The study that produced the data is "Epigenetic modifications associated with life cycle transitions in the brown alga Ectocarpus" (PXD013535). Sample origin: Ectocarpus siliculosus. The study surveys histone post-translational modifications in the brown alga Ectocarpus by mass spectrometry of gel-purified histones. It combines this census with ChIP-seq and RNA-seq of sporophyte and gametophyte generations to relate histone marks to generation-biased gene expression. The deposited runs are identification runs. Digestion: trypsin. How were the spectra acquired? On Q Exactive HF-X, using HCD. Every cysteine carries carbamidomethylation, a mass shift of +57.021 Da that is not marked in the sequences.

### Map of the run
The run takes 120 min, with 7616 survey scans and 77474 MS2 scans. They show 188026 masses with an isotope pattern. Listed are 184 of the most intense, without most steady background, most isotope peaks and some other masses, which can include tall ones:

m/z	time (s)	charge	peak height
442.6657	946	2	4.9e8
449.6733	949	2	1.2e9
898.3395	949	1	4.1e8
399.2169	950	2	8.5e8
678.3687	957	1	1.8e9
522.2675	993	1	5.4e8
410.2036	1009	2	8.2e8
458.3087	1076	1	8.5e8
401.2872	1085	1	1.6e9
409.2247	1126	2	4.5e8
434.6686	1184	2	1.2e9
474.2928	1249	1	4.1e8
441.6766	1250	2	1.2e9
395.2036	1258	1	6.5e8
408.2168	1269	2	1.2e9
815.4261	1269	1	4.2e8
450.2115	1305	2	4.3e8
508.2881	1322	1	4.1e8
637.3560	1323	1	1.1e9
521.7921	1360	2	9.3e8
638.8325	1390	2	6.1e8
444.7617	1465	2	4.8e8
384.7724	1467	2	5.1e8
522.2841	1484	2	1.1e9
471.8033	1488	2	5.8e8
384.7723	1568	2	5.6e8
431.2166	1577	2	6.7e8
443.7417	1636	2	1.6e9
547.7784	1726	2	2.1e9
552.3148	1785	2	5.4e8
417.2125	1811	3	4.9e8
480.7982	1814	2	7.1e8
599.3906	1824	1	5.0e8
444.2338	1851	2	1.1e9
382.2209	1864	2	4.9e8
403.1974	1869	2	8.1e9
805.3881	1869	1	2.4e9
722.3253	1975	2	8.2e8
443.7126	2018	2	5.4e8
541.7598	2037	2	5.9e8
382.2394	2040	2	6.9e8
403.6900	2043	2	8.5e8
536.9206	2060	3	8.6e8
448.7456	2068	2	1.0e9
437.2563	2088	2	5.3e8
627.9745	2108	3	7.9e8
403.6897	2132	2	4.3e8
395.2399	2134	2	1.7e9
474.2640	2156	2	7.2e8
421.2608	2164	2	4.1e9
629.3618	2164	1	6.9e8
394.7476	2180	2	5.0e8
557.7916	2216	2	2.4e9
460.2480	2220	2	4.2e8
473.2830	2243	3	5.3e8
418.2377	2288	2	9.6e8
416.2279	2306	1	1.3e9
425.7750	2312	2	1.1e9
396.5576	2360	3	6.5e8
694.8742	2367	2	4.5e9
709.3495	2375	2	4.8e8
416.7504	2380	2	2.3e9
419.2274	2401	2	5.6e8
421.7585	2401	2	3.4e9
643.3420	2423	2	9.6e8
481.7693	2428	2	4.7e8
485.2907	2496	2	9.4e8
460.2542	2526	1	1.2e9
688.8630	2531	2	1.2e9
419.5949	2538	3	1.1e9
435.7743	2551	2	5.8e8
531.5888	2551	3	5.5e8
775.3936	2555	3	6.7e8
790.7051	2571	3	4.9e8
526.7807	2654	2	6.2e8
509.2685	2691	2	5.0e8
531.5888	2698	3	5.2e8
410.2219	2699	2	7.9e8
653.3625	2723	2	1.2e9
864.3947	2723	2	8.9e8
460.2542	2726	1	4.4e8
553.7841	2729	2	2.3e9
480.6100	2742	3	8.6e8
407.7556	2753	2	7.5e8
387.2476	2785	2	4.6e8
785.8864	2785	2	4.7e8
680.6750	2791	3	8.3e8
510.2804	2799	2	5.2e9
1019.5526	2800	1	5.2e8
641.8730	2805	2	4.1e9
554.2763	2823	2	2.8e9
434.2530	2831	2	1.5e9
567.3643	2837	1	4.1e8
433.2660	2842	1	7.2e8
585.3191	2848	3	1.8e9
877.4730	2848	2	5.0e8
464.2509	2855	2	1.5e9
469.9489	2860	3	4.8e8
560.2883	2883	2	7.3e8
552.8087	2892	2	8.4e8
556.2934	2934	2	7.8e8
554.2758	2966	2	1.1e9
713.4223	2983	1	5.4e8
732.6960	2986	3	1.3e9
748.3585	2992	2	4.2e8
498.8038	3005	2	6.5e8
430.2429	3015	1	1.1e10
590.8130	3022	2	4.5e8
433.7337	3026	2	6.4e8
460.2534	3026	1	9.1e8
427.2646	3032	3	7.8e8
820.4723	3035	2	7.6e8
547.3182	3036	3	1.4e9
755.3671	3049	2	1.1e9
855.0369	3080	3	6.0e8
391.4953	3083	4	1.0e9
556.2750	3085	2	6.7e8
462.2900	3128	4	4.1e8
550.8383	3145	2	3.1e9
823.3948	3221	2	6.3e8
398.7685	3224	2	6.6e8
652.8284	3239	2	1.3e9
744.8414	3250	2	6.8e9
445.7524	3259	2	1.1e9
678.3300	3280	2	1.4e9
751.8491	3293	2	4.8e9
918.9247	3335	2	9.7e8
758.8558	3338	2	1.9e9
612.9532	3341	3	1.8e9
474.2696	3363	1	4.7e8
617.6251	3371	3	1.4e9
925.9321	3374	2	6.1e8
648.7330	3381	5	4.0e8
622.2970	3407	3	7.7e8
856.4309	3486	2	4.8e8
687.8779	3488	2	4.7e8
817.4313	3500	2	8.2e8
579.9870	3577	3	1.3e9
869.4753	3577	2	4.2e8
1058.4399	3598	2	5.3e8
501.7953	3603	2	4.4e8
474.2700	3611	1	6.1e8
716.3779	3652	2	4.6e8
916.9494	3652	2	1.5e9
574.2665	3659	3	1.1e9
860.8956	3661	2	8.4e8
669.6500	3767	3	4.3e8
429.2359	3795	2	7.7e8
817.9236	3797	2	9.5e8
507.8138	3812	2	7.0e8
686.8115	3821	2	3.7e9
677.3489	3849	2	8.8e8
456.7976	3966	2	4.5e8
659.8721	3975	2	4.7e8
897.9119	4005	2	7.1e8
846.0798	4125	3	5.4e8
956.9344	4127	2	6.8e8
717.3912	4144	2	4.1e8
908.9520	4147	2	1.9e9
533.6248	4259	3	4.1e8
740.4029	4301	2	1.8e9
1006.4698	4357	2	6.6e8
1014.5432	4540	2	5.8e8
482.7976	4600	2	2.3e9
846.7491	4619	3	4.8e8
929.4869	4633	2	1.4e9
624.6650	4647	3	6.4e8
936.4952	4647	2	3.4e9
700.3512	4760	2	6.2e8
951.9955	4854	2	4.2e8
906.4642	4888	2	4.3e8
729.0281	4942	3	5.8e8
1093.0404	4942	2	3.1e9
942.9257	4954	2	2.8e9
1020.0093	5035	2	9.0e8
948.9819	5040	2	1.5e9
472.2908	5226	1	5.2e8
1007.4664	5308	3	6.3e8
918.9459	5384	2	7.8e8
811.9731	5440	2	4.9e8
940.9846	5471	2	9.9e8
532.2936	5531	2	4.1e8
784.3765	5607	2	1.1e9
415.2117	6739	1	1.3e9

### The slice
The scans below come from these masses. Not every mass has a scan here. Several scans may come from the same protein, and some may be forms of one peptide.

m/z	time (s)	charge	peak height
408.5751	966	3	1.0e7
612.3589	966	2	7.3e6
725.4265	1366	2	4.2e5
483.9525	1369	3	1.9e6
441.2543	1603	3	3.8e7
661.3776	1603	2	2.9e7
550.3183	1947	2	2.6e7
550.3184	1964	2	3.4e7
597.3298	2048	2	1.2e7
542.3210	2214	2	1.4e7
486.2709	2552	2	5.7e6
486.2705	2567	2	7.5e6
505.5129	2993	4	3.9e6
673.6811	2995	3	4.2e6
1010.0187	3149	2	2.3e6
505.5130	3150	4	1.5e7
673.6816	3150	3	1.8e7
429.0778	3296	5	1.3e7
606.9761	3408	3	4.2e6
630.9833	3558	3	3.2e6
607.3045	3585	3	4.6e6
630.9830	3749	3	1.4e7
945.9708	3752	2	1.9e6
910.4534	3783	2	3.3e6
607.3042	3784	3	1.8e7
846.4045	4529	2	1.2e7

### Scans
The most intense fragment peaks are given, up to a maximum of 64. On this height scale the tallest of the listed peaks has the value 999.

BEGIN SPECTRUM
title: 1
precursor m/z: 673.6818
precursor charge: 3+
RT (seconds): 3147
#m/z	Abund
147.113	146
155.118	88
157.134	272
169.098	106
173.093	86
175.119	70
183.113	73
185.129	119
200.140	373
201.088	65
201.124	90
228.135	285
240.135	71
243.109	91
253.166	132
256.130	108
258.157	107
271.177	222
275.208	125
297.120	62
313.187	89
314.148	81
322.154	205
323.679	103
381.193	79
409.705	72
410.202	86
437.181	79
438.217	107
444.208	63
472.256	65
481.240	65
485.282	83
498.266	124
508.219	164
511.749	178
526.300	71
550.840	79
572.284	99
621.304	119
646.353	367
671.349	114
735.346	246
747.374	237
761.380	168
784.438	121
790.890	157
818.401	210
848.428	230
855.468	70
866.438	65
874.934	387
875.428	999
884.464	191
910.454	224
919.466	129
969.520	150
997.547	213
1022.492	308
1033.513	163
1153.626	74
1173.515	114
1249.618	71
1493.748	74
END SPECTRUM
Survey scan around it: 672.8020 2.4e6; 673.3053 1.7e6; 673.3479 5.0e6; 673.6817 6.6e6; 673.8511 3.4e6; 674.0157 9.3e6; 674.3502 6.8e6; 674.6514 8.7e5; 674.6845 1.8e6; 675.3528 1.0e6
Peak identities:
- y1+ +K, 147.113
- y2+ +K, 275.208
- y7+, 646.353
- y7++, 323.679
- y8+ +N[+0.9840], 761.380
- y8++, 381.193
- y9+ +G, 818.401
- y9++, 409.705
- y10+ +G, 875.428
- y10++, 438.217
- y11+ +F, 1022.492
- y11++, 511.749
- y14+ +GGL, 1249.618
- y16+ +PF, 1493.748
- y16++, 747.374
- y17++ +S, 790.890
- y19++ +PA, 874.934
- y20++ +A, 910.454
- b2+ +AK, 200.140
- b3+ +A, 271.177
- b6+ +PAS, 526.300
- b10+, 884.464
- b11+ +L, 997.547
- b2-NH3+, 183.113
- b3-H2O+, 253.166
- int AP, 169.098
- int AE-CO, 173.093
- int AE, 201.088
- int GGL, 228.135
- int APA, 240.135
- int GGGA, 243.109
- int PAS, 256.130
- int PFGGL, 472.256
Possible peptides:
* AKAPASPFGGLFGGN[+0.9840]GGGAEKK 0.99

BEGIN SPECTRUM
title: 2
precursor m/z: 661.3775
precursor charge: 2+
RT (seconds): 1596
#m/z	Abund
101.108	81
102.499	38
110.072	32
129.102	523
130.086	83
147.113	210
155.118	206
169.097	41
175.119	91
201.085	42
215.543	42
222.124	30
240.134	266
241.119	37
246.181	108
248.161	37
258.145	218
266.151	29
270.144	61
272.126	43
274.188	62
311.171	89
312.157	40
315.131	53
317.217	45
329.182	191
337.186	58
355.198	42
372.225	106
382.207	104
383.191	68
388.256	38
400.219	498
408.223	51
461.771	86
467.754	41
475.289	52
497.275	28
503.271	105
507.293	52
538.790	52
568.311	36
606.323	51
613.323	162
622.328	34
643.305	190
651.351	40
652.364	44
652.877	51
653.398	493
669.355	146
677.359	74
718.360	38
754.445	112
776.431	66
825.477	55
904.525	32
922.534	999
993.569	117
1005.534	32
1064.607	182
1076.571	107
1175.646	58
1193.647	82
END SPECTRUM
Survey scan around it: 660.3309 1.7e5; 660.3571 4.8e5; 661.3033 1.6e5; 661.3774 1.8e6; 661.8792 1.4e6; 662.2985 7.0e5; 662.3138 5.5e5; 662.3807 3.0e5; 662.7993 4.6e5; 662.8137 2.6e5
Peak identities:
- y1+ +K, 147.113
- y2+ +V, 246.181
- y3+ +A, 317.217
- y4+ +A, 388.256
- y7+ +PPA, 653.398
- y8+ +T, 754.445
- y9+ +A, 825.477
- y10+ +P, 922.534
- y10++, 461.771
- y11+ +A, 993.569
- y12+ +A, 1064.607
- y13+ +E, 1193.647
- b2+ +KE, 258.145
- b3+ +A, 329.182
- b4+ +A, 400.219
- b5+ +P, 497.275
- b6+ +A, 568.311
- b7+ +T, 669.355
- b10++ +PPA, 467.754
- b11+ +A, 1005.534
- b11++, 503.271
- b12+ +A, 1076.571
- b12++, 538.790
- b13+ +V, 1175.646
- y1-H2O+, 129.102
- y1-NH3+, 130.086
- y10-H2O+, 904.525
- b2-H2O+, 240.134
- b2-NH3+, 241.119
- b3-H2O+, 311.171
- b3-NH3+, 312.157
- b4-H2O+, 382.207
- b4-NH3+, 383.191
- b7-H2O+, 651.351
- a1+, 101.108
- a4+, 372.225
- int AP, 169.097
- int EA, 201.085
- int PPA, 266.151
- int PAT, 270.144
- int EAA, 272.126
- int PPAA, 337.186
- int PPAAA, 408.223
- int PPAAAV, 507.293
Possible peptides:
* KEAAPATPPAAAVK 0.99

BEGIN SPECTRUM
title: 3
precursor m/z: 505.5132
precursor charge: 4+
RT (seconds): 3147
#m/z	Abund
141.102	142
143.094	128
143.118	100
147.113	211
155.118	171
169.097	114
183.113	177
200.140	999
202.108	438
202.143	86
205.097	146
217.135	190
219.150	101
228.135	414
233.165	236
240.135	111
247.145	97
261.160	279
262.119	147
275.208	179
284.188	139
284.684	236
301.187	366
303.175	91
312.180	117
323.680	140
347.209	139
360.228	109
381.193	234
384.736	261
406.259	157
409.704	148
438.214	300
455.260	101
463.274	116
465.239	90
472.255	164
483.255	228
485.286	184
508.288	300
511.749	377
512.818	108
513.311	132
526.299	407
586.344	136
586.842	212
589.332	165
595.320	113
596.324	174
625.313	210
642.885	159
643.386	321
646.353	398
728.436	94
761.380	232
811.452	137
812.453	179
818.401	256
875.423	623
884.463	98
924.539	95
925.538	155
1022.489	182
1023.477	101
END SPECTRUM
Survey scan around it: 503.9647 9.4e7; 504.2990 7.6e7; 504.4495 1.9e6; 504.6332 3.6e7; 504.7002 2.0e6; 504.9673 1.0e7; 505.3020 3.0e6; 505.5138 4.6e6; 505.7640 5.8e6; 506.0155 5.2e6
The same neutral mass as scan 1, at another charge and at about the same time. Shared peaks include that scan's y8+, y8++, y9+, y9++, y10+, y10++, y11+ and y11++.
Peak identities:
- y1+ +K, 147.113
- y2+ +K, 275.208
- y6+, 589.332
- y7+ +G, 646.353
- y7++, 323.680
- y8+ +N[+0.9840], 761.380
- y8++, 381.193
- y9+ +G, 818.401
- y9++, 409.704
- y10+ +G, 875.423
- y10++, 438.214
- y11+ +F, 1022.489
- y11++, 511.749
- y14++ +GGL, 625.313
- b2+ +AK, 200.140
- b6+, 526.299
- b7++ +P, 312.180
- b10+ +FGG, 884.463
- b2-NH3+, 183.113
- b6-H2O+, 508.288
- b7-H2O++, 303.175
- int AP-CO, 141.102
- int AP, 169.097
- int FG, 205.097
- int GGL, 228.135
- int LF-CO, 233.165
- int APA, 240.135
- int LF, 261.160
- int FGG, 262.119
- int PFGGL, 472.255
Possible peptides:
* AKAPASPFGGLFGGN[+0.9840]GGGAEKK 0.99

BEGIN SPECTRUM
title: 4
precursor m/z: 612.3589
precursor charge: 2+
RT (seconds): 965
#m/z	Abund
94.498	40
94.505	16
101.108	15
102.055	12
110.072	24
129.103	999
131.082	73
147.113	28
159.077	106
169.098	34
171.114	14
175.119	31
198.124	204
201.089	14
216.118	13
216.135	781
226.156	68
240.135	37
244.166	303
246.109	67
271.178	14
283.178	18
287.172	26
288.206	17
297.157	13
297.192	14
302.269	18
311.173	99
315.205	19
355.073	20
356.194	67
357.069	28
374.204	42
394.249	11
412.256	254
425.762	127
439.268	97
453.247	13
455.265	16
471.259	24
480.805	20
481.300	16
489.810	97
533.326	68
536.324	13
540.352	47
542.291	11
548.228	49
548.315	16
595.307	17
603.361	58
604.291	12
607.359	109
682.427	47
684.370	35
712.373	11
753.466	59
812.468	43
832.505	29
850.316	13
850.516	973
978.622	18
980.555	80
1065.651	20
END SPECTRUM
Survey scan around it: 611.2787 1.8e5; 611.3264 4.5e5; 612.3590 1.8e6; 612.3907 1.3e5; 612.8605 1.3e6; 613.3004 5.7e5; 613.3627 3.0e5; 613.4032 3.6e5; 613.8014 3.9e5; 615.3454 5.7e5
Peak identities:
- y1+ +K, 147.113
- y2+ +P, 244.166
- y3+ +A, 315.205
- y4+ +P, 412.256
- y5+ +K, 540.352
- y7+ +AA, 682.427
- y8+ +A, 753.466
- y9+ +P, 850.516
- y9++, 425.762
- y10++ +K, 489.810
- y11+ +S, 1065.651
- y11++, 533.326
- b2+ +SA, 159.077
- b3+ +S, 246.109
- b4+ +K, 374.204
- b5+ +P, 471.259
- b6+ +A, 542.291
- b8+ +AA, 684.370
- b9+ +K, 812.468
- b10++ +P, 455.265
- b11+ +A, 980.555
- y1-H2O+, 129.103
- y2-H2O+, 226.156
- y3-H2O+, 297.192
- y4-H2O+, 394.249
- y10-NH3++, 481.300
- b4-H2O+, 356.194
- b5-H2O+, 453.247
- a2+, 131.082
- precursor-H2O++, 603.361
- int PA, 169.098
- int SK-H2O, 198.124
- int SK, 216.135
- int PAA, 240.135
- int AAK, 271.178
- int ASK, 287.172
- int PAAA, 311.173
- int PAAAK, 439.268
- int PAAAKP, 536.324
- Imm-K, 101.108
Possible peptides:
* SASKPAAAKPAPK 0.99

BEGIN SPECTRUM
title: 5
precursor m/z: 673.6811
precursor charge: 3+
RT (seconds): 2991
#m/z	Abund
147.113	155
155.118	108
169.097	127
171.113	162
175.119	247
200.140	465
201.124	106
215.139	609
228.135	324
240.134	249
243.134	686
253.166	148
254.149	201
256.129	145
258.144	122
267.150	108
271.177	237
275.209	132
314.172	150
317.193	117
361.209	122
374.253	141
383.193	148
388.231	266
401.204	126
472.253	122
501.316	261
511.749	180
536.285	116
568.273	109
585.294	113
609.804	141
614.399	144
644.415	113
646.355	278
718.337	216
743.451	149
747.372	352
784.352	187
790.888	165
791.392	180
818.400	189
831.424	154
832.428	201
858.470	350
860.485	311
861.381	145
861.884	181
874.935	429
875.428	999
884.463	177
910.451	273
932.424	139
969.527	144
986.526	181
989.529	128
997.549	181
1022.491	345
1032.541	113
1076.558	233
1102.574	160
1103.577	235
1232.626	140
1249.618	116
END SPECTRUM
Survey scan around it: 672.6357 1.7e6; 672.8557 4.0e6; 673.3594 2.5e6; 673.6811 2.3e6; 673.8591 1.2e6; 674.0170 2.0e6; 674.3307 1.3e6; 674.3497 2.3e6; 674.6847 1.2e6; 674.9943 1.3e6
Same precursor as scan 1, but 3 min earlier. Recurring here: that scan's y10+, y11+, y11++, y14+, y16++, y17++, y19++ and y20++.
Peak identities:
- y1+ +K, 147.113
- y2+ +K, 275.209
- y7+, 646.355
- y9+ +GN[+0.9840], 818.400
- y10+ +G, 875.428
- y11+ +F, 1022.491
- y11++, 511.749
- y14+ +GGL, 1249.618
- y16++ +PF, 747.372
- y17++ +S, 790.888
- y19++ +PA, 874.935
- y20++ +A, 910.451
- b2+ +AK, 200.140
- b3+ +A, 271.177
- b10+, 884.463
- b11+ +L, 997.549
- y5-NH3++, 258.144
- b3-H2O+, 253.166
- b3-NH3+, 254.149
- int GGL, 228.135
- int APA, 240.134
- int PAS, 256.129
- int PFGGL, 472.253
- y17++ M+1, 791.392
Possible peptides:
* AKAPASPFGGLFGGN[+0.9840]GGGAEKK 0.95

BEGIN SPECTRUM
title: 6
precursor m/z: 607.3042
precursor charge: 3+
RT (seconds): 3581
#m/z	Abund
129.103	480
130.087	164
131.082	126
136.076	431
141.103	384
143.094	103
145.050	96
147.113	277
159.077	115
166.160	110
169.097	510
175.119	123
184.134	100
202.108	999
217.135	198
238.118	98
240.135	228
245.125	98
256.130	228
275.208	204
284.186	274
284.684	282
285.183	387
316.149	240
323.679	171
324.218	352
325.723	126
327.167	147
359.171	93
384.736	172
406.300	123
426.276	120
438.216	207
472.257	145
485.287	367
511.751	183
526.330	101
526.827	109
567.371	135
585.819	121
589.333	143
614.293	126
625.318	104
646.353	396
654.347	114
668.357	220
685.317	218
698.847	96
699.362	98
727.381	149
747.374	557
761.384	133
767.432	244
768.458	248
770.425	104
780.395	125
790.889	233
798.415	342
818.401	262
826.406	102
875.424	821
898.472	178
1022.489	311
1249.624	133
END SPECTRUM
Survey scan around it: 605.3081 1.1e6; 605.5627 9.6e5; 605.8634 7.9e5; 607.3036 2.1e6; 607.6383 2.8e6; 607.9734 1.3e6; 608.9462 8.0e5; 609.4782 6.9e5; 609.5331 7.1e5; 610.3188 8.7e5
Compared with scan 5, the neutral mass is about 199.13 Da lighter. Recurring here: scan 5's y7+, y9+, y10+, y11+, y11++, y14+, y16++ and y17++. Shifted by that mass: scan 5's b11+ to 798.415 (b9+ here).
Peak identities:
- y1+ +K, 147.113
- y2+ +K, 275.208
- y6+, 589.333
- y7+ +G, 646.353
- y7++, 323.679
- y8+ +N[+0.9840], 761.384
- y9+ +G, 818.401
- y10+ +G, 875.424
- y10++, 438.216
- y11+ +F, 1022.489
- y11++, 511.751
- y14+ +GGL, 1249.624
- y14++, 625.318
- y15++ +F, 698.847
- y16++ +P, 747.374
- y17++ +S, 790.889
- y18++ +A, 826.406
- b2+ +AP, 169.097
- b3+ +A, 240.135
- b4+ +S, 327.167
- b9+, 798.415
- y1-H2O+, 129.103
- y1-NH3+, 130.087
- a2+, 141.103
- a9+, 770.425
- int AS-CO, 131.082
- int AS, 159.077
- int PAS-H2O, 238.118
- int PAS, 256.130
- int PFGG, 359.171
- int PFGGL, 472.257
Possible peptides:
* APASPFGGLFGGN[+0.9840]GGGAEKK 0.99

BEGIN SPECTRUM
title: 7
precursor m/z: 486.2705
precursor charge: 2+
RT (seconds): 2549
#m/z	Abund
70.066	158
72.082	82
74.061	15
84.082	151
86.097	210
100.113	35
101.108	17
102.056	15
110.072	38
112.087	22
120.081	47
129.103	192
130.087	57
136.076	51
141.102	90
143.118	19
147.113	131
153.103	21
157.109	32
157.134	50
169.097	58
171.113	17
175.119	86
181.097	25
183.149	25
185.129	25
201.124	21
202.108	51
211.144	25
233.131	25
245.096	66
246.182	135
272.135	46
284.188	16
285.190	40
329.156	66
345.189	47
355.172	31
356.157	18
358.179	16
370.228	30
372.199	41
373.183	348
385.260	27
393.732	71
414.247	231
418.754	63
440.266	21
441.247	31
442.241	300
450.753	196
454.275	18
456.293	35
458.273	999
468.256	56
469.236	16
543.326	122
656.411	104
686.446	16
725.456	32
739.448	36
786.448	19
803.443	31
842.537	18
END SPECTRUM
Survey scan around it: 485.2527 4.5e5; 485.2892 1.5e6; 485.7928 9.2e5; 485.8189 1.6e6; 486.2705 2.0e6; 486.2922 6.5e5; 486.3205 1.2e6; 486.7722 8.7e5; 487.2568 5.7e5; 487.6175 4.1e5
Peak identities:
- y1+ +R, 175.119
- y3+ +PL, 385.260
- y4+ +A, 456.293
- y5+ +S, 543.326
- y6+ +L, 656.411
- y7+ +M[+15.9949], 803.443
- y8++ +P, 450.753
- b2+ +AP, 169.097
- y1-H2O+, 157.109
- y7-CH4SO+, 739.448
- y8-CH4SO++, 418.754
- y8-NH3++, 442.241
- a2+, 141.102
- precursor-CH4SO++, 454.275
- int PM[+15.9949]L, 358.179
- Imm-P, 70.066
- Imm-L/I, 86.097
- Imm-R-NH3, 112.087
Possible peptides:
* APM[+15.9949]LSAPLR 0.99
Probable co-eluting peptide: KGVLVLDVK, 2+, precursor 485.82. Ions: y1+ 147.113, y2+ 246.182, b3+ 285.190, y6+ 686.446, b7+ 725.456, y8+ 842.537

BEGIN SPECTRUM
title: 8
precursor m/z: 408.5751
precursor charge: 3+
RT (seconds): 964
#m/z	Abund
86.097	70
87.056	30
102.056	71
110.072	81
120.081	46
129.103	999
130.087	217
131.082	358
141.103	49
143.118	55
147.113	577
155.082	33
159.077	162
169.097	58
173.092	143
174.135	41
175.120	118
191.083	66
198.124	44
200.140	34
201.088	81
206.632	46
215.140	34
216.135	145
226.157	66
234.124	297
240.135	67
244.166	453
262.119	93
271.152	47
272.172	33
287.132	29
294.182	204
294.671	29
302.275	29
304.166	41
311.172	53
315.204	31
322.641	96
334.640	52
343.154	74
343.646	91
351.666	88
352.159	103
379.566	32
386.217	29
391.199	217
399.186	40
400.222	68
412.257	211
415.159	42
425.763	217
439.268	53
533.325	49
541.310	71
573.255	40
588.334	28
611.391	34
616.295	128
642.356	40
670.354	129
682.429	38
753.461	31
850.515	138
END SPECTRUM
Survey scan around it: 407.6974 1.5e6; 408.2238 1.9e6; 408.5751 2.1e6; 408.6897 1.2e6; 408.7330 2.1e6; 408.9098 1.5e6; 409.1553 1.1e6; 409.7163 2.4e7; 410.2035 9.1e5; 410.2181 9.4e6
The same neutral mass as scan 4, in a different charge state and at about the same time. Shared peaks include scan 4's y2+, y3+, y4+, y7+, y8+, y9+, y9++ and y11++.
Peak identities:
- y1+ +K, 147.113
- y2+ +P, 244.166
- y3+ +A, 315.204
- y4+ +P, 412.257
- y4++, 206.632
- y6+ +AK, 611.391
- y7+ +A, 682.429
- y8+ +A, 753.461
- y9+ +P, 850.515
- y9++, 425.763
- y11++ +SK, 533.325
- y12+++ +A, 379.566
- b2+ +SA, 159.077
- y1-H2O+, 129.103
- y1-NH3+, 130.087
- y2-H2O+, 226.157
- a2+, 131.082
- int PAA, 240.135
- int PAAA, 311.172
- int PAAAK, 439.268
Possible peptides:
* SASKPAAAKPAPK 0.99

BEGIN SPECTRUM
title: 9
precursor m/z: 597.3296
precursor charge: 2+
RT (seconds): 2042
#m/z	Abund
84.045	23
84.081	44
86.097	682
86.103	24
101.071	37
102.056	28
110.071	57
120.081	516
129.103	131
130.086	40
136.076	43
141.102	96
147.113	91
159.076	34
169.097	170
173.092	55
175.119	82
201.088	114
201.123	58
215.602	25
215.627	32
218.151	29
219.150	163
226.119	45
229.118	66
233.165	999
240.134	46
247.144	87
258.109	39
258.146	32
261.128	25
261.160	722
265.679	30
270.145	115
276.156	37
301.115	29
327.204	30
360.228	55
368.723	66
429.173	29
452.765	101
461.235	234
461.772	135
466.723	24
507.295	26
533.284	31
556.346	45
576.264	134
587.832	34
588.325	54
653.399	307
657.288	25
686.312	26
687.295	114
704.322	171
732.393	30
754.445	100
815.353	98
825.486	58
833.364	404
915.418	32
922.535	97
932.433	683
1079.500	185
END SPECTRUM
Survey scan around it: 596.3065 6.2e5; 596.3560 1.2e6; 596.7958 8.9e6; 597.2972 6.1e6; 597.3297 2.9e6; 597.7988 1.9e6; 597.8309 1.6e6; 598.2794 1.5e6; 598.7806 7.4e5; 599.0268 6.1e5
Against scan 2, the neutral mass is about 128.10 Da lighter. The peaks in common include scan 2's y1+, y7+, y8+, y9+, y10+ and y10++. Shifted by that mass: scan 2's b3+ to 201.088 (b2+ here).
Peak identities:
- y1+ +K, 147.113
- y6+, 556.346
- y7+ +P, 653.399
- y7++, 327.204
- y8+ +T, 754.445
- y9+ +A, 825.486
- y10+ +P, 922.535
- y10++, 461.772
- b2+ +EA, 201.088
- y1-H2O+, 129.103
- y1-NH3+, 130.086
- y8-H2O++, 368.723
- y10-H2O++, 452.765
- a1+, 102.056
- a2+, 173.092
- precursor-H2O++, 588.325
- Imm-E-H2O, 84.045
- Imm-K-NH3, 84.081
Possible peptides:
* EAAPATPPAAAVK 0.98
Probable co-eluting peptide: IFVEQDGQEK, 2+, precursor 596.80. Ions: b2+ 261.160, y2+ 276.156, b3+ 360.228, y4+ 461.235, y5+ 576.264, y6+ 704.322, y7+ 833.364, y8+ 932.433, y9+ 1079.500

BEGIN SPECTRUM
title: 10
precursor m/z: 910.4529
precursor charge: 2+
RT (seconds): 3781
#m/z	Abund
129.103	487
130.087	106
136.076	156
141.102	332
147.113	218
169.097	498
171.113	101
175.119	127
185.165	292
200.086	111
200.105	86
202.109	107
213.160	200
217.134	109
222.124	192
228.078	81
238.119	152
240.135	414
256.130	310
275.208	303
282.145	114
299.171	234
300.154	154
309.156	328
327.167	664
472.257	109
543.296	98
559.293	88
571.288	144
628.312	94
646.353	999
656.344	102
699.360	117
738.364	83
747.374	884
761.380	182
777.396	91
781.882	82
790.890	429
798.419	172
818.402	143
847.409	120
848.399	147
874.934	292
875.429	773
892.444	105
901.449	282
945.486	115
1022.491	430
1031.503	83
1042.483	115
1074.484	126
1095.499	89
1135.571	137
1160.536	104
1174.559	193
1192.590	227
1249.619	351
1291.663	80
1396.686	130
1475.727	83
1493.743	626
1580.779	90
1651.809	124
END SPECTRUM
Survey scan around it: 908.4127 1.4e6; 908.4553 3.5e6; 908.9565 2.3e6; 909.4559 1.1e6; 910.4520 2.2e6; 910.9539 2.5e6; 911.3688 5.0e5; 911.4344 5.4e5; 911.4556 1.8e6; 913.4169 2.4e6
Same neutral mass as scan 6, in a different charge state, but 3 min later. The peaks in common include that scan's y7+, y8+, y9+, y10+, y11+, y14+, y16++ and y17++.
Peak identities:
- y1+ +K, 147.113
- y2+ +K, 275.208
- y7+, 646.353
- y8+ +N[+0.9840], 761.380
- y9+ +G, 818.402
- y10+ +G, 875.429
- y11+ +F, 1022.491
- y12+ +L, 1135.571
- y13+ +G, 1192.590
- y14+ +G, 1249.619
- y15+ +F, 1396.686
- y16+ +P, 1493.743
- y16++, 747.374
- y17+ +S, 1580.779
- y17++, 790.890
- y18+ +A, 1651.809
- y19++ +P, 874.934
- b2+ +AP, 169.097
- b3+ +A, 240.135
- b4+ +S, 327.167
- b6+ +PF, 571.288
- b7+ +G, 628.312
- b9+ +GL, 798.419
- b10+ +F, 945.486
- b13+ +GGN[+0.9840], 1174.559
- y1-H2O+, 129.103
- y1-NH3+, 130.087
- y16-H2O+, 1475.727
- y16-H2O++, 738.364
- y17-H2O++, 781.882
- b3-H2O+, 222.124
- b4-H2O+, 309.156
- a2+, 141.102
- a4+, 299.171
- a6+, 543.296
- precursor-H2O++, 901.449
- int GL, 171.113
- int PAS-H2O, 238.119
- int PAS, 256.130
- int PFGGL, 472.257
Possible peptides:
* APASPFGGLFGGN[+0.9840]GGGAEKK 0.99

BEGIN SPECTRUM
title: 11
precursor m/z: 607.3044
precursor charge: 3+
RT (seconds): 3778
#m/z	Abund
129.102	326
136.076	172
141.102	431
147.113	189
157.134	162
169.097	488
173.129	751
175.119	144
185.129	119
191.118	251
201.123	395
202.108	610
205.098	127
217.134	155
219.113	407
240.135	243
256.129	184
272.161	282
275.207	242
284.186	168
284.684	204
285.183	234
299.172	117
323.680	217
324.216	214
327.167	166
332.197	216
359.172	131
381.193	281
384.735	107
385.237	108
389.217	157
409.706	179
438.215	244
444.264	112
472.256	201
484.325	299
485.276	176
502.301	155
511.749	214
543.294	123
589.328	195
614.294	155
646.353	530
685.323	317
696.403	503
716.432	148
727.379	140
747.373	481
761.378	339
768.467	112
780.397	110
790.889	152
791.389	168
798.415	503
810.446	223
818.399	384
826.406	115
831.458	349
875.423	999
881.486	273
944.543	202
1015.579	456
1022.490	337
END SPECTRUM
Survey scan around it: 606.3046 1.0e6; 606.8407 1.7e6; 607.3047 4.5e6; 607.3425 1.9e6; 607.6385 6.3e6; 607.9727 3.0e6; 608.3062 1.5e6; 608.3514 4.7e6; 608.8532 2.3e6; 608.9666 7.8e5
The same neutral mass as scan 10, in a different charge state and at about the same time. The peaks in common include scan 10's y2+, y7+, y8+, y9+, y10+, y11+, y16++ and y17++.
Peak identities:
- y1+ +K, 147.113
- y2+ +K, 275.207
- y6+, 589.328
- y7+ +G, 646.353
- y7++, 323.680
- y8+ +N[+0.9840], 761.378
- y8++, 381.193
- y9+ +G, 818.399
- y9++, 409.706
- y10+ +G, 875.423
- y10++, 438.215
- y11+ +F, 1022.490
- y11++, 511.749
- y16++, 747.373
- y17++ +S, 790.889
- y18++ +A, 826.406
- b2+ +AP, 169.097
- b3+ +A, 240.135
- b4+ +S, 327.167
- b9+, 798.415
- y1-H2O+, 129.102
- b9-H2O+, 780.397
- a2+, 141.102
- a4+, 299.172
- int FG, 205.098
- int PAS, 256.129
- int PFGG, 359.172
- int PFGGL, 472.256
- y17++ M+1, 791.389
Possible peptides:
* APASPFGGLFGGN[+0.9840]GGGAEKK 0.99

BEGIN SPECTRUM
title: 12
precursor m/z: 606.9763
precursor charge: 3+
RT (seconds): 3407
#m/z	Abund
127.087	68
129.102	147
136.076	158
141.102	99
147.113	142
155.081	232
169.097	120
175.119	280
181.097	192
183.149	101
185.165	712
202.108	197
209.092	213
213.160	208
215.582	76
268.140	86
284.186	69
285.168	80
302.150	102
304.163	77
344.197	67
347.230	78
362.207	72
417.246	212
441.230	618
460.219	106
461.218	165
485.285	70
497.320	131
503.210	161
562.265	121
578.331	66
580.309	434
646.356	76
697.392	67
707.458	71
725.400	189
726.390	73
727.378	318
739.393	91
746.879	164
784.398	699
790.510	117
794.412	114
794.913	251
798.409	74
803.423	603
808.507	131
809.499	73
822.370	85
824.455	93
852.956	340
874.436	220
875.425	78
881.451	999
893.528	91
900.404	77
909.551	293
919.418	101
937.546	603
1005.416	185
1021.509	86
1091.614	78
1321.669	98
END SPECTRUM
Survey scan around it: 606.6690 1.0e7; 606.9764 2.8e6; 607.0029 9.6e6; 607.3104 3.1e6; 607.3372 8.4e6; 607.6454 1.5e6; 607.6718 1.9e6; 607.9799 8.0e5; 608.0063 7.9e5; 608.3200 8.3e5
Against scan 6, the neutral mass is about 0.98 Da lighter. Recurring here: that scan's b2+, b9+, y1+ and y7+. Shifted by that mass, divided by the ion's charge: scan 6's y10+ to 874.436, y11+ to 1021.509, y16++ to 746.879.
Peak identities:
- y1+ +K, 147.113
- y7+, 646.356
- y10+ +GGN, 874.436
- y11+ +F, 1021.509
- y16++, 746.879
- b2+ +AP, 169.097
- b9+, 798.409
- y1-H2O+, 129.102
- a2+, 141.102
Possible peptides:
* APASPFGGLFGGNGGGAEKK 0.90

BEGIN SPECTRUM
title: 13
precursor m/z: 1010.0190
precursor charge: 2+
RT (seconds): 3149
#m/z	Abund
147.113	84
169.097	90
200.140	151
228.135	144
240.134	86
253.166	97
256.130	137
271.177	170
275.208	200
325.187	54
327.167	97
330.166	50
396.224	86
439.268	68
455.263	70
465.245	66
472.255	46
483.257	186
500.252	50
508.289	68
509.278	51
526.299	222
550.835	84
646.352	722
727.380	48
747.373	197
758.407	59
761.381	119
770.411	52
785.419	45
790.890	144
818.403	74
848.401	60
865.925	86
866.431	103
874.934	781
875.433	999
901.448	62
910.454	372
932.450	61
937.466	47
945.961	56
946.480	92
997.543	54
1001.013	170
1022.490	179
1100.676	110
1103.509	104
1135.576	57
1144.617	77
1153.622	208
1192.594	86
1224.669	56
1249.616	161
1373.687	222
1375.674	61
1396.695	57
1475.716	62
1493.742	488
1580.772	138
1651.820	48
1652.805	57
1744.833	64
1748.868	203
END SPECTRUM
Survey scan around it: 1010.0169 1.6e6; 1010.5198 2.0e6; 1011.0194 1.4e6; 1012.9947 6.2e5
The same neutral mass as scan 1, at another charge and at about the same time. Shared peaks include scan 1's y9+, y11+, y14+, y16+, y16++, y17++, y19++ and y20++.
Peak identities:
- y1+ +K, 147.113
- y2+ +K, 275.208
- y7+, 646.352
- y8+ +N[+0.9840], 761.381
- y9+ +G, 818.403
- y11+ +FG, 1022.490
- y12+ +L, 1135.576
- y13+ +G, 1192.594
- y14+ +G, 1249.616
- y15+ +F, 1396.695
- y16+ +P, 1493.742
- y16++, 747.373
- y17+ +S, 1580.772
- y17++, 790.890
- y18+ +A, 1651.820
- y19+ +P, 1748.868
- y19++, 874.934
- y20++ +A, 910.454
- b2+ +AK, 200.140
- b3+ +A, 271.177
- b5+ +PA, 439.268
- b6+ +S, 526.299
- b11+, 997.543
- b12+ +F, 1144.617
- b15+ +GGN[+0.9840], 1373.687
- b20+, 1744.833
- y19-H2O++, 865.925
- y20-H2O++, 901.448
- b3-H2O+, 253.166
- b6-H2O+, 508.289
- b6-NH3+, 509.278
- precursor-H2O++, 1001.013
- int AP, 169.097
- int GGL, 228.135
- int APA, 240.134
- int PAS, 256.130
- int APAS, 327.167
- int PFGGL, 472.255
- int PASPF, 500.252
- y19-H2O++ M+1, 866.431
- y19++ M+1, 875.433
Possible peptides:
* AKAPASPFGGLFGGN[+0.9840]GGGAEKK 0.99

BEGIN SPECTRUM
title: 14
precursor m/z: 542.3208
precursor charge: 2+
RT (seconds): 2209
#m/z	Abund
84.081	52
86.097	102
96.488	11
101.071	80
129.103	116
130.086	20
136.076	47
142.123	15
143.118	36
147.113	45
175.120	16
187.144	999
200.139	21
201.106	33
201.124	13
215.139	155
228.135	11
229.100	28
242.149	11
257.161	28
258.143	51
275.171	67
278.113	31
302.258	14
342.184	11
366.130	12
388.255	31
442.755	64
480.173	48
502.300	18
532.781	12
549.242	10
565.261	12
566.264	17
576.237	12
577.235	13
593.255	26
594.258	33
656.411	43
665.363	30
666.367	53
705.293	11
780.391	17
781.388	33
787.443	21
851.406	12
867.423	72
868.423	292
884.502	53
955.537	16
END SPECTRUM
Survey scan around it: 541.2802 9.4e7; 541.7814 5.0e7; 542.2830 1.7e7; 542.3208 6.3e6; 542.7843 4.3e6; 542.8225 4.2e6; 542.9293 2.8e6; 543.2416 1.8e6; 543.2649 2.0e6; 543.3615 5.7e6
Peak identities:
- y1+ +R, 175.120
- y6+, 656.411
- y7+ +M, 787.443
- y8+ +P, 884.502
- y8++, 442.755
- y9+ +A, 955.537
- b2+ +KA, 200.139
- Imm-K-NH3, 84.081
- Imm-L/I, 86.097
Possible peptides:
* KAPMLSAPLR 0.90

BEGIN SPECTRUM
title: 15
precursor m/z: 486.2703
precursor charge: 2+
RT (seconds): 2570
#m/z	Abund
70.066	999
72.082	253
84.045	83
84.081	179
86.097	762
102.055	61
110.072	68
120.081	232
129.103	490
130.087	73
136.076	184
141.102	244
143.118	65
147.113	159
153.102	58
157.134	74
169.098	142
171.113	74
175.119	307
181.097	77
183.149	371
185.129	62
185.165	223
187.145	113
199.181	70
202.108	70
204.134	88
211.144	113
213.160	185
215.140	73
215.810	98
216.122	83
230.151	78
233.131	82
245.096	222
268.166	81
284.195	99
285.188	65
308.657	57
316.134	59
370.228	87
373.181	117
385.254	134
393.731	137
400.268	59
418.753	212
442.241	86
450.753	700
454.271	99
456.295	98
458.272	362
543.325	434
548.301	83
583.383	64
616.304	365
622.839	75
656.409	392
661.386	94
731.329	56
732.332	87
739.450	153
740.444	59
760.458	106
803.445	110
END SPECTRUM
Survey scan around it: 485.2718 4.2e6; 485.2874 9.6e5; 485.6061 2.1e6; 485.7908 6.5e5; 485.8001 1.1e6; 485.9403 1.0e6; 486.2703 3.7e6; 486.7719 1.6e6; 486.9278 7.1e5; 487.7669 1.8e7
Same precursor as scan 7 and at about the same time. The peaks in common include scan 7's b2+, y1+, y3+, y4+, y5+, y6+, y7+ and y8++.
Peak identities:
- y1+ +R, 175.119
- y3+ +PL, 385.254
- y4+ +A, 456.295
- y5+ +S, 543.325
- y6+ +L, 656.409
- y7+ +M[+15.9949], 803.445
- y8++ +P, 450.753
- b2+ +AP, 169.098
- b3+ +M[+15.9949], 316.134
- y7-CH4SO+, 739.450
- y8-CH4SO++, 418.753
- y8-NH3++, 442.241
- a2+, 141.102
- precursor-CH4SO++, 454.271
- int PL-CO, 183.149
- int PL, 211.144
- int PM[+15.9949], 245.096
- Imm-P, 70.066
- Imm-L/I, 86.097
Possible peptides:
* APM[+15.9949]LSAPLR 0.99

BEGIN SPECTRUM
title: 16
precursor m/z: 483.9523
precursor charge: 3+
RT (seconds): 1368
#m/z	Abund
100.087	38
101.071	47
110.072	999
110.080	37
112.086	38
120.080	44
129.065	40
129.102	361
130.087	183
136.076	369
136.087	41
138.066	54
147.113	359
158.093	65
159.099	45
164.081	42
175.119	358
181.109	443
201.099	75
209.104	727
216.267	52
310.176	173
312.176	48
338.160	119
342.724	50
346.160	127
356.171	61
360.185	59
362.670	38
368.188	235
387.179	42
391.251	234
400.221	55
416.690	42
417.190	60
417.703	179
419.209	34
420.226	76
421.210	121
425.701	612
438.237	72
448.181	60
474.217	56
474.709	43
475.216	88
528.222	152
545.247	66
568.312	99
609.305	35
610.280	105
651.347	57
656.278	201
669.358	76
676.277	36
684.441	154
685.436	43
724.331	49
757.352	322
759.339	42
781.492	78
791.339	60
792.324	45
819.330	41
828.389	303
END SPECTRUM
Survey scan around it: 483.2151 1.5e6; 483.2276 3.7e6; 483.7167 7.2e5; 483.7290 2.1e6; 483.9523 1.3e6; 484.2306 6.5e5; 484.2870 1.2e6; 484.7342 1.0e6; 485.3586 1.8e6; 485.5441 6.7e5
Compared with scan 2, this peptide measures about 128.09 Da heavier. Recurring here: that scan's b4+, b6+, b7+ and y1+. Shifted by that mass: that scan's y7+ to 781.492 (y8+ here).
Peak identities:
- y1+ +K, 147.113
- y7+, 684.441
- y7++, 342.724
- y8+ +P, 781.492
- y8++, 391.251
- b4+, 400.221
- b6+ +PA, 568.312
- b7+ +T, 669.358
- y1-H2O+, 129.102
- y1-NH3+, 130.087
- b7-H2O+, 651.347
Possible peptides:
* KEAAPATPPAAAVKK 0.90
Probable co-eluting peptide: HAFGDQYK, 2+, precursor 483.23. Ions: b2+ 209.104, y2+ 310.176, b3+ 356.171, y3+ 438.237, b5+ 528.222, y5+ 610.280, b6+ 656.278, y6+ 757.352, y7+ 828.389

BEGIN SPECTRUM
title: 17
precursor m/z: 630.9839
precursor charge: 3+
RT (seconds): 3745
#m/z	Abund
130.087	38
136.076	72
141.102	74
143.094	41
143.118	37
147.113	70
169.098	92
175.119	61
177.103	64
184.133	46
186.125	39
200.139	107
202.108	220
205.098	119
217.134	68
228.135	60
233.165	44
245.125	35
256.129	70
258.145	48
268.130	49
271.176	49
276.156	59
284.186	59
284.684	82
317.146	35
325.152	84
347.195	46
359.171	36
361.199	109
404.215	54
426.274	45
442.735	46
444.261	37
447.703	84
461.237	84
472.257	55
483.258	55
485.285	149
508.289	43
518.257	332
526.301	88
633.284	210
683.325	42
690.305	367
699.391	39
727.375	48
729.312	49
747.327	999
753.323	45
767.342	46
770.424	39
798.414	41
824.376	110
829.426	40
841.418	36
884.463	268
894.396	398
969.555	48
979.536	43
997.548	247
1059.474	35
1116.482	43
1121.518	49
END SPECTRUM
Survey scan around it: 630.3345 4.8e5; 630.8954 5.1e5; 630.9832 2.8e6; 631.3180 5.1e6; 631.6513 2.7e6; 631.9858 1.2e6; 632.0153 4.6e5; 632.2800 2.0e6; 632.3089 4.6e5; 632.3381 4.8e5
Compared with scan 5, the neutral mass is about 128.09 Da lighter. The peaks in common include that scan's b2+, b3+, b10+, b11+ and y1+. Moved by the same mass, divided by the ion's charge: scan 5's y7+ to 518.257 (y6+ here), y9+ to 690.305 (y8+ here), y10+ to 747.327 (y9+ here), y11+ to 894.396 (y10+ here), y11++ to 447.703 (y10++ here).
Peak identities:
- y1+ +K, 147.113
- y2+ +E, 276.156
- y3+ +A, 347.195
- y4+ +G, 404.215
- y5+ +G, 461.237
- y6+ +G, 518.257
- y7+ +N[+0.9840], 633.284
- y7++, 317.146
- y8+ +G, 690.305
- y9+ +G, 747.327
- y10+ +F, 894.396
- y10++, 447.703
- y13+ +GGL, 1121.518
- y15++ +PF, 683.325
- b2+ +AK, 200.139
- b3+ +A, 271.176
- b6+ +PAS, 526.301
- b8+ +PF, 770.424
- b10+ +GG, 884.463
- b10++, 442.735
- b11+ +L, 997.548
- y1-NH3+, 130.087
- y2-H2O+, 258.145
- y9-H2O+, 729.312
- b6-H2O+, 508.289
- b11-H2O+, 979.536
- a11+, 969.555
- int AP-CO, 141.102
- int AP, 169.098
- int FG-CO, 177.103
- int FG, 205.098
- int GGL, 228.135
- int PAS, 256.129
- int PFGG, 359.171
- int PFGGL, 472.257
Possible peptides:
* AKAPASPFGGLFGGN[+0.9840]GGGAEK 0.99

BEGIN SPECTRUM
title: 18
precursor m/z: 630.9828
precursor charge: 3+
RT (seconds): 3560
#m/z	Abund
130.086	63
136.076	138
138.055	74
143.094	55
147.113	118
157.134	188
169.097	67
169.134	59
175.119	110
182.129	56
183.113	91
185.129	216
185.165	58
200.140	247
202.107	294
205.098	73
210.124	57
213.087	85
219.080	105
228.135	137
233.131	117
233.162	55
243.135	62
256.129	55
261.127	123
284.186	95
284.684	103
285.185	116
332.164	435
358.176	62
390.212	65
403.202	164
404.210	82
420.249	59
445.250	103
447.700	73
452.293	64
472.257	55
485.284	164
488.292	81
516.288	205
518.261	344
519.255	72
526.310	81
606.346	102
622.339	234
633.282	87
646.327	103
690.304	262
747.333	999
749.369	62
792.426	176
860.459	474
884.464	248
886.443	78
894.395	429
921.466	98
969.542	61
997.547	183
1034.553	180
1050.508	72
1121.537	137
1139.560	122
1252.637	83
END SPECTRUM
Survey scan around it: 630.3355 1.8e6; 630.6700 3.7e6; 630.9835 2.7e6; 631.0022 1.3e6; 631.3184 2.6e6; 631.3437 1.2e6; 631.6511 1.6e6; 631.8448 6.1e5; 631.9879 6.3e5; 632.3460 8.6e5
The same precursor as scan 17, but 3 min earlier. Shared peaks include scan 17's y4+, y6+, y7+, y8+, y9+, y10+, y10++ and y13+.
Peak identities:
- y1+ +K, 147.113
- y4+ +GAE, 404.210
- y6+ +GG, 518.261
- y7+ +N[+0.9840], 633.282
- y8+ +G, 690.304
- y9+ +G, 747.333
- y10+ +F, 894.395
- y10++, 447.700
- y13+ +GGL, 1121.537
- b2+ +AK, 200.140
- b10+, 884.464
- b11+ +L, 997.547
- y1-NH3+, 130.086
- b2-H2O+, 182.129
- b2-NH3+, 183.113
- int GGL, 228.135
- int PAS, 256.129
- int PFGGL, 472.257
Possible peptides:
* AKAPASPFGGLFGGN[+0.9840]GGGAEK 0.98

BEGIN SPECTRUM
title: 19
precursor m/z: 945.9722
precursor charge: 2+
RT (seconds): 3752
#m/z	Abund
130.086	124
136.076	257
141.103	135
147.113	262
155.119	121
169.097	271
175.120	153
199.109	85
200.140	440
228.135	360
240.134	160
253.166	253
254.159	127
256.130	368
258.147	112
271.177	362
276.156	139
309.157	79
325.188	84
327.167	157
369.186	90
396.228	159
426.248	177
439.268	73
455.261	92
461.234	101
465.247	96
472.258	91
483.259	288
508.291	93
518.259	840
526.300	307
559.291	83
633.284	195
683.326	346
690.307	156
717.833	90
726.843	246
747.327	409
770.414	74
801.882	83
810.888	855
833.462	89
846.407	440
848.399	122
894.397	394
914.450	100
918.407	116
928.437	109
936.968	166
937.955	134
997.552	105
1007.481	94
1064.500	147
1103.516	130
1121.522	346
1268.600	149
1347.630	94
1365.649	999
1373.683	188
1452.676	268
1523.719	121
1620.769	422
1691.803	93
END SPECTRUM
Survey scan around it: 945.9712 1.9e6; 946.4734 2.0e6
The same neutral mass as scan 17, at another charge and at about the same time. Shared peaks include scan 17's y5+, y6+, y7+, y8+, y9+, y10+, y13+ and y15++.
Peak identities:
- y1+ +K, 147.113
- y2+ +E, 276.156
- y5+ +GGA, 461.234
- y6+ +G, 518.259
- y7+ +N[+0.9840], 633.284
- y8+ +G, 690.307
- y9+ +G, 747.327
- y10+ +F, 894.397
- y11+ +L, 1007.481
- y12+ +G, 1064.500
- y13+ +G, 1121.522
- y14+ +F, 1268.600
- y15+ +P, 1365.649
- y15++, 683.326
- y16+ +S, 1452.676
- y16++, 726.843
- y17+ +A, 1523.719
- y18+ +P, 1620.769
- y18++, 810.888
- y19+ +A, 1691.803
- y19++, 846.407
- b2+ +AK, 200.140
- b3+ +A, 271.177
- b5+ +PA, 439.268
- b6+ +S, 526.300
- b8+ +PF, 770.414
- b11+ +GGL, 997.552
- b15+, 1373.683
- y1-NH3+, 130.086
- y2-H2O+, 258.147
- y13-H2O+, 1103.516
- y15-H2O+, 1347.630
- y16-H2O++, 717.833
- y18-H2O++, 801.882
- b3-H2O+, 253.166
- b6-H2O+, 508.291
- precursor-H2O++, 936.968
- int AP-CO, 141.103
- int AP, 169.097
- int GGL, 228.135
- int APA, 240.134
- int PAS, 256.130
- int APAS, 327.167
- int PFGGL, 472.258
Possible peptides:
* AKAPASPFGGLFGGN[+0.9840]GGGAEK 0.99

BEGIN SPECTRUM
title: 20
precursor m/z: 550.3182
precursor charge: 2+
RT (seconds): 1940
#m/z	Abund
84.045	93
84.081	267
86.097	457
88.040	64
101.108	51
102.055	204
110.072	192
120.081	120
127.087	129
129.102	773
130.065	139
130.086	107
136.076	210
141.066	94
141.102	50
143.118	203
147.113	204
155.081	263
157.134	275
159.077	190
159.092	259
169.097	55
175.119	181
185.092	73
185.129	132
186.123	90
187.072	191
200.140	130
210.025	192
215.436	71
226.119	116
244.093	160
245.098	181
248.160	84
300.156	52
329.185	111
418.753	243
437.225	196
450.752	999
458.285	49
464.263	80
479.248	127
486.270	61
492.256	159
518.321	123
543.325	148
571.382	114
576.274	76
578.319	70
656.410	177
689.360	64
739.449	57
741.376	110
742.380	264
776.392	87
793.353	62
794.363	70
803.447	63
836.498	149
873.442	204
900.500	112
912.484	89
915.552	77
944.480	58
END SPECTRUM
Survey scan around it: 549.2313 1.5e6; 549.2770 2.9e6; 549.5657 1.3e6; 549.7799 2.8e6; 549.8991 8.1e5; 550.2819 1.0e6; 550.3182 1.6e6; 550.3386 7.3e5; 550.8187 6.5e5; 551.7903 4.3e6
Relative to scan 14, the neutral mass is about 15.99 Da heavier. Recurring here: that scan's b2+, y1+ and y6+. Shifted by that mass, divided by the ion's charge: scan 14's y7+ to 803.447, y8+ to 900.500, y8++ to 450.752.
Peak identities:
- y1+ +R, 175.119
- y5+, 543.325
- y6+ +L, 656.410
- y7+ +M[+15.9949], 803.447
- y8+ +P, 900.500
- y8++, 450.752
- y9++ +A, 486.270
- b2+ +KA, 200.140
- y7-CH4SO+, 739.449
- y8-CH4SO+, 836.498
- y8-CH4SO++, 418.753
- a1+, 101.108
- precursor-CH4SO++, 518.321
- Imm-K-NH3, 84.081
- Imm-L/I, 86.097
Possible peptides:
* KAPM[+15.9949]LSAPLR 0.99
Probable co-eluting peptide: GPAPSLSEAGGR, 2+, precursor 549.78. Ions: b2+ 155.081, b3+ 226.119, y6+ 576.274, y7+ 689.360, y8+ 776.392, y9+ 873.442, y10+ 944.480

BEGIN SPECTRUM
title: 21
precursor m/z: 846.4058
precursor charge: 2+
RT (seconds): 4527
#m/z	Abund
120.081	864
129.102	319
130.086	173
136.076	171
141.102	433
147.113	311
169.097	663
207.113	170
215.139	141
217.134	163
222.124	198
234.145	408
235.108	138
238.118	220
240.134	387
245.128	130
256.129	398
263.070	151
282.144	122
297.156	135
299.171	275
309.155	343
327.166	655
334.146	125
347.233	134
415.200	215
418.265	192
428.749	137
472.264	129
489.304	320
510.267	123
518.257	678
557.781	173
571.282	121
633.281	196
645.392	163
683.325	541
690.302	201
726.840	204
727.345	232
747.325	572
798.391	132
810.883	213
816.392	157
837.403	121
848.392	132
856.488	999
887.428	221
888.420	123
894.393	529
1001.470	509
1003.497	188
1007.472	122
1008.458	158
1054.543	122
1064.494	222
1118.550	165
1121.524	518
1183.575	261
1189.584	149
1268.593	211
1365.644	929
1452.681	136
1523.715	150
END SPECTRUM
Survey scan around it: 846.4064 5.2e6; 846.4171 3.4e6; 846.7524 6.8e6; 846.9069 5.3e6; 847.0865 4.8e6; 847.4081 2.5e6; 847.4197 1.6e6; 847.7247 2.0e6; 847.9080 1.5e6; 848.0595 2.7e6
Against scan 6, the neutral mass is about 128.09 Da lighter. The peaks in common include that scan's b2+, b3+, b4+ and y1+. Shifted by that mass: scan 6's y7+ to 518.257 (y6+ here), y8+ to 633.281 (y7+ here), y9+ to 690.302 (y8+ here), y10+ to 747.325 (y9+ here), y11+ to 894.393 (y10+ here).
Peak identities:
- y1+ +K, 147.113
- y6+, 518.257
- y7+ +N[+0.9840], 633.281
- y8+ +G, 690.302
- y9+ +G, 747.325
- y10+ +F, 894.393
- y11+ +L, 1007.472
- y12+ +G, 1064.494
- y13+ +G, 1121.524
- y14+ +F, 1268.593
- y15+ +P, 1365.644
- y15++, 683.325
- y16+ +S, 1452.681
- y16++, 726.840
- y17+ +A, 1523.715
- y18++ +P, 810.883
- b2+ +AP, 169.097
- b3+ +A, 240.134
- b4+ +S, 327.166
- b6+ +PF, 571.282
- y1-H2O+, 129.102
- y1-NH3+, 130.086
- b3-H2O+, 222.124
- b4-H2O+, 309.155
- a2+, 141.102
- a4+, 299.171
- precursor-H2O++, 837.403
- int PF-CO, 217.134
- int PAS-H2O, 238.118
- int PF, 245.128
- int PAS, 256.129
- Imm-F, 120.081
- y16++ M+1, 727.345
Possible peptides:
* APASPFGGLFGGN[+0.9840]GGGAEK 0.99

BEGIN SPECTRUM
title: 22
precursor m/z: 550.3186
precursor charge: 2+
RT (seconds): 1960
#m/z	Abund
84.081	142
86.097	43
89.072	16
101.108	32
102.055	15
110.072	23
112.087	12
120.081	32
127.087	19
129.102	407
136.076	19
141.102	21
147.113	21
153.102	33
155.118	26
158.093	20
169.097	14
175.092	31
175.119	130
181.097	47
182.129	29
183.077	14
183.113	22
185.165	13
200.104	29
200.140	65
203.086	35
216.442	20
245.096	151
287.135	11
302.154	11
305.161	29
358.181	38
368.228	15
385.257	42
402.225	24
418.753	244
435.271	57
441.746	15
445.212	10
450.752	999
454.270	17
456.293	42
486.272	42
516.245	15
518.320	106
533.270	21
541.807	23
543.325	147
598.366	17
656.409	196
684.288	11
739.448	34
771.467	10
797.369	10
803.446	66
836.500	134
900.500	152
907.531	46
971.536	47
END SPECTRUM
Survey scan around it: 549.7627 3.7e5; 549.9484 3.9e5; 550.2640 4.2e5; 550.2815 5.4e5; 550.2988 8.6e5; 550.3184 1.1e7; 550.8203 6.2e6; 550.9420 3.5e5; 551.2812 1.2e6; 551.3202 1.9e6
Same precursor as scan 20 and at about the same time. Shared peaks include scan 20's b2+, y1+, y5+, y6+, y7+, y8+, y8++ and y9++.
Peak identities:
- y1+ +R, 175.119
- y3+ +PL, 385.257
- y4+ +A, 456.293
- y5+ +S, 543.325
- y6+ +L, 656.409
- y7+ +M[+15.9949], 803.446
- y7++, 402.225
- y8+ +P, 900.500
- y8++, 450.752
- y9+ +A, 971.536
- y9++, 486.272
- b2+ +KA, 200.140
- y1-NH3+, 158.093
- y3-NH3+, 368.228
- y7-CH4SO+, 739.448
- y8-CH4SO+, 836.500
- y8-CH4SO++, 418.753
- y8-H2O++, 441.746
- y9-CH4SO+, 907.531
- y9-CH4SO++, 454.270
- b2-H2O+, 182.129
- b2-NH3+, 183.113
- a1+, 101.108
- precursor-CH4SO++, 518.320
- precursor-NH3++, 541.807
- int AP-CO, 141.102
- int AP, 169.097
- int PM[+15.9949], 245.096
- int PM[+15.9949]L, 358.181
- int PM[+15.9949]LS, 445.212
- int PM[+15.9949]LSA, 516.245
- Imm-K-NH3, 84.081
- Imm-L/I, 86.097
- Imm-R-NH3, 112.087
Possible peptides:
* KAPM[+15.9949]LSAPLR 0.99

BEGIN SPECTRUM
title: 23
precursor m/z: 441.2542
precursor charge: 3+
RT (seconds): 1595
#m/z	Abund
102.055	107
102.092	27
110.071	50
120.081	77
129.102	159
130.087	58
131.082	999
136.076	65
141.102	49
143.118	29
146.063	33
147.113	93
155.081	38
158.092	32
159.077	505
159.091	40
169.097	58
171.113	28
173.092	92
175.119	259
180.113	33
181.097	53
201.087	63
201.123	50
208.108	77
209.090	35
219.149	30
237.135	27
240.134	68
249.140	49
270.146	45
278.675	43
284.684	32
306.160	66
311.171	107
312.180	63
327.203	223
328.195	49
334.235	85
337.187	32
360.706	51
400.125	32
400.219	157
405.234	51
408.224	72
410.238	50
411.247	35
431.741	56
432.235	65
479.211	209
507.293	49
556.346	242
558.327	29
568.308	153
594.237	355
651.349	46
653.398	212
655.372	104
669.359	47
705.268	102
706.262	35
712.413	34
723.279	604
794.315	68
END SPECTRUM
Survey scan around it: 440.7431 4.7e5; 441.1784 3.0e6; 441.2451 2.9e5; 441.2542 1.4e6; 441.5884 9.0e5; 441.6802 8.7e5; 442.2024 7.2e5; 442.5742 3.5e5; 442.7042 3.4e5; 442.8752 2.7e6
Same neutral mass as scan 2, at another charge and at about the same time. Shared peaks include that scan's b4+, b6+, b7+, y1+ and y7+.
Peak identities:
- y1+ +K, 147.113
- y6+, 556.346
- y6++, 278.675
- y7+ +P, 653.398
- y7++, 327.203
- b4+, 400.219
- b5++ +P, 249.140
- b6+ +A, 568.308
- b7+ +T, 669.359
- b9++ +PP, 432.235
- y1-H2O+, 129.102
- y1-NH3+, 130.087
- b2-H2O+, 240.134
- b3-H2O+, 311.171
- b7-H2O+, 651.349
- int PAT, 270.146
- int PPAA, 337.187
- int PPAAA, 408.224
- int PAAAV, 410.238
- int PPAAAV, 507.293
- Imm-E, 102.055
Possible peptides:
* KEAAPATPPAAAVK 0.99

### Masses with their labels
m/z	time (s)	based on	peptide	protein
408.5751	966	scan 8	SASKPAAAKPAPK	Uncharacterized protein (D8LK88)
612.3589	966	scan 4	SASKPAAAKPAPK	Uncharacterized protein (D8LK88)
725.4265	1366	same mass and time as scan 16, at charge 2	KEAAPATPPAAAVKK	Uncharacterized protein (D8LK88)
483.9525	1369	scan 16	KEAAPATPPAAAVKK	Uncharacterized protein (D8LK88)
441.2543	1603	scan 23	KEAAPATPPAAAVK	Uncharacterized protein (D8LK88)
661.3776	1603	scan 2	KEAAPATPPAAAVK	Uncharacterized protein (D8LK88)
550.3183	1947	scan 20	KAPM[+15.9949]LSAPLR	Uncharacterized protein (D8LK88)
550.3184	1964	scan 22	KAPM[+15.9949]LSAPLR	Uncharacterized protein (D8LK88)
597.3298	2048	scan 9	EAAPATPPAAAVK	Uncharacterized protein (D8LK88)
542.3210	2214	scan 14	KAPMLSAPLR	Uncharacterized protein (D8LK88)
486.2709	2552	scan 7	APM[+15.9949]LSAPLR	Uncharacterized protein (D8LK88)
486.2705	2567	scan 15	APM[+15.9949]LSAPLR	Uncharacterized protein (D8LK88)
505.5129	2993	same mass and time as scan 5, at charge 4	AKAPASPFGGLFGGN[+0.9840]GGGAEKK	Uncharacterized protein (D8LK88)
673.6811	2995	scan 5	AKAPASPFGGLFGGN[+0.9840]GGGAEKK	Uncharacterized protein (D8LK88)
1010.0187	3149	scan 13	AKAPASPFGGLFGGN[+0.9840]GGGAEKK	Uncharacterized protein (D8LK88)
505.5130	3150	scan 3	AKAPASPFGGLFGGN[+0.9840]GGGAEKK	Uncharacterized protein (D8LK88)
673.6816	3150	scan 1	AKAPASPFGGLFGGN[+0.9840]GGGAEKK	Uncharacterized protein (D8LK88)
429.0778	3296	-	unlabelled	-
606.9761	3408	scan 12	APASPFGGLFGGNGGGAEKK	Uncharacterized protein (D8LK88)
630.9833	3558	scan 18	AKAPASPFGGLFGGN[+0.9840]GGGAEK	Uncharacterized protein (D8LK88)
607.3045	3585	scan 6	APASPFGGLFGGN[+0.9840]GGGAEKK	Uncharacterized protein (D8LK88)
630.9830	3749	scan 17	AKAPASPFGGLFGGN[+0.9840]GGGAEK	Uncharacterized protein (D8LK88)
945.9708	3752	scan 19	AKAPASPFGGLFGGN[+0.9840]GGGAEK	Uncharacterized protein (D8LK88)
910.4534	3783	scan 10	APASPFGGLFGGN[+0.9840]GGGAEKK	Uncharacterized protein (D8LK88)
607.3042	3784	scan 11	APASPFGGLFGGN[+0.9840]GGGAEKK	Uncharacterized protein (D8LK88)
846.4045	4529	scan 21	APASPFGGLFGGN[+0.9840]GGGAEK	Uncharacterized protein (D8LK88)

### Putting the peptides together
- Scans 1, 2, 3, 4, 5, 6, 7, 8, 9, 10, 11, 12, 13, 14, 15, 16, 17, 18, 19, 20, 21, 22 and 23: 10 peptides of Uncharacterized protein (Esi_0283_0013, D8LK88). These scans cover residues 693-751 of its 902 residues.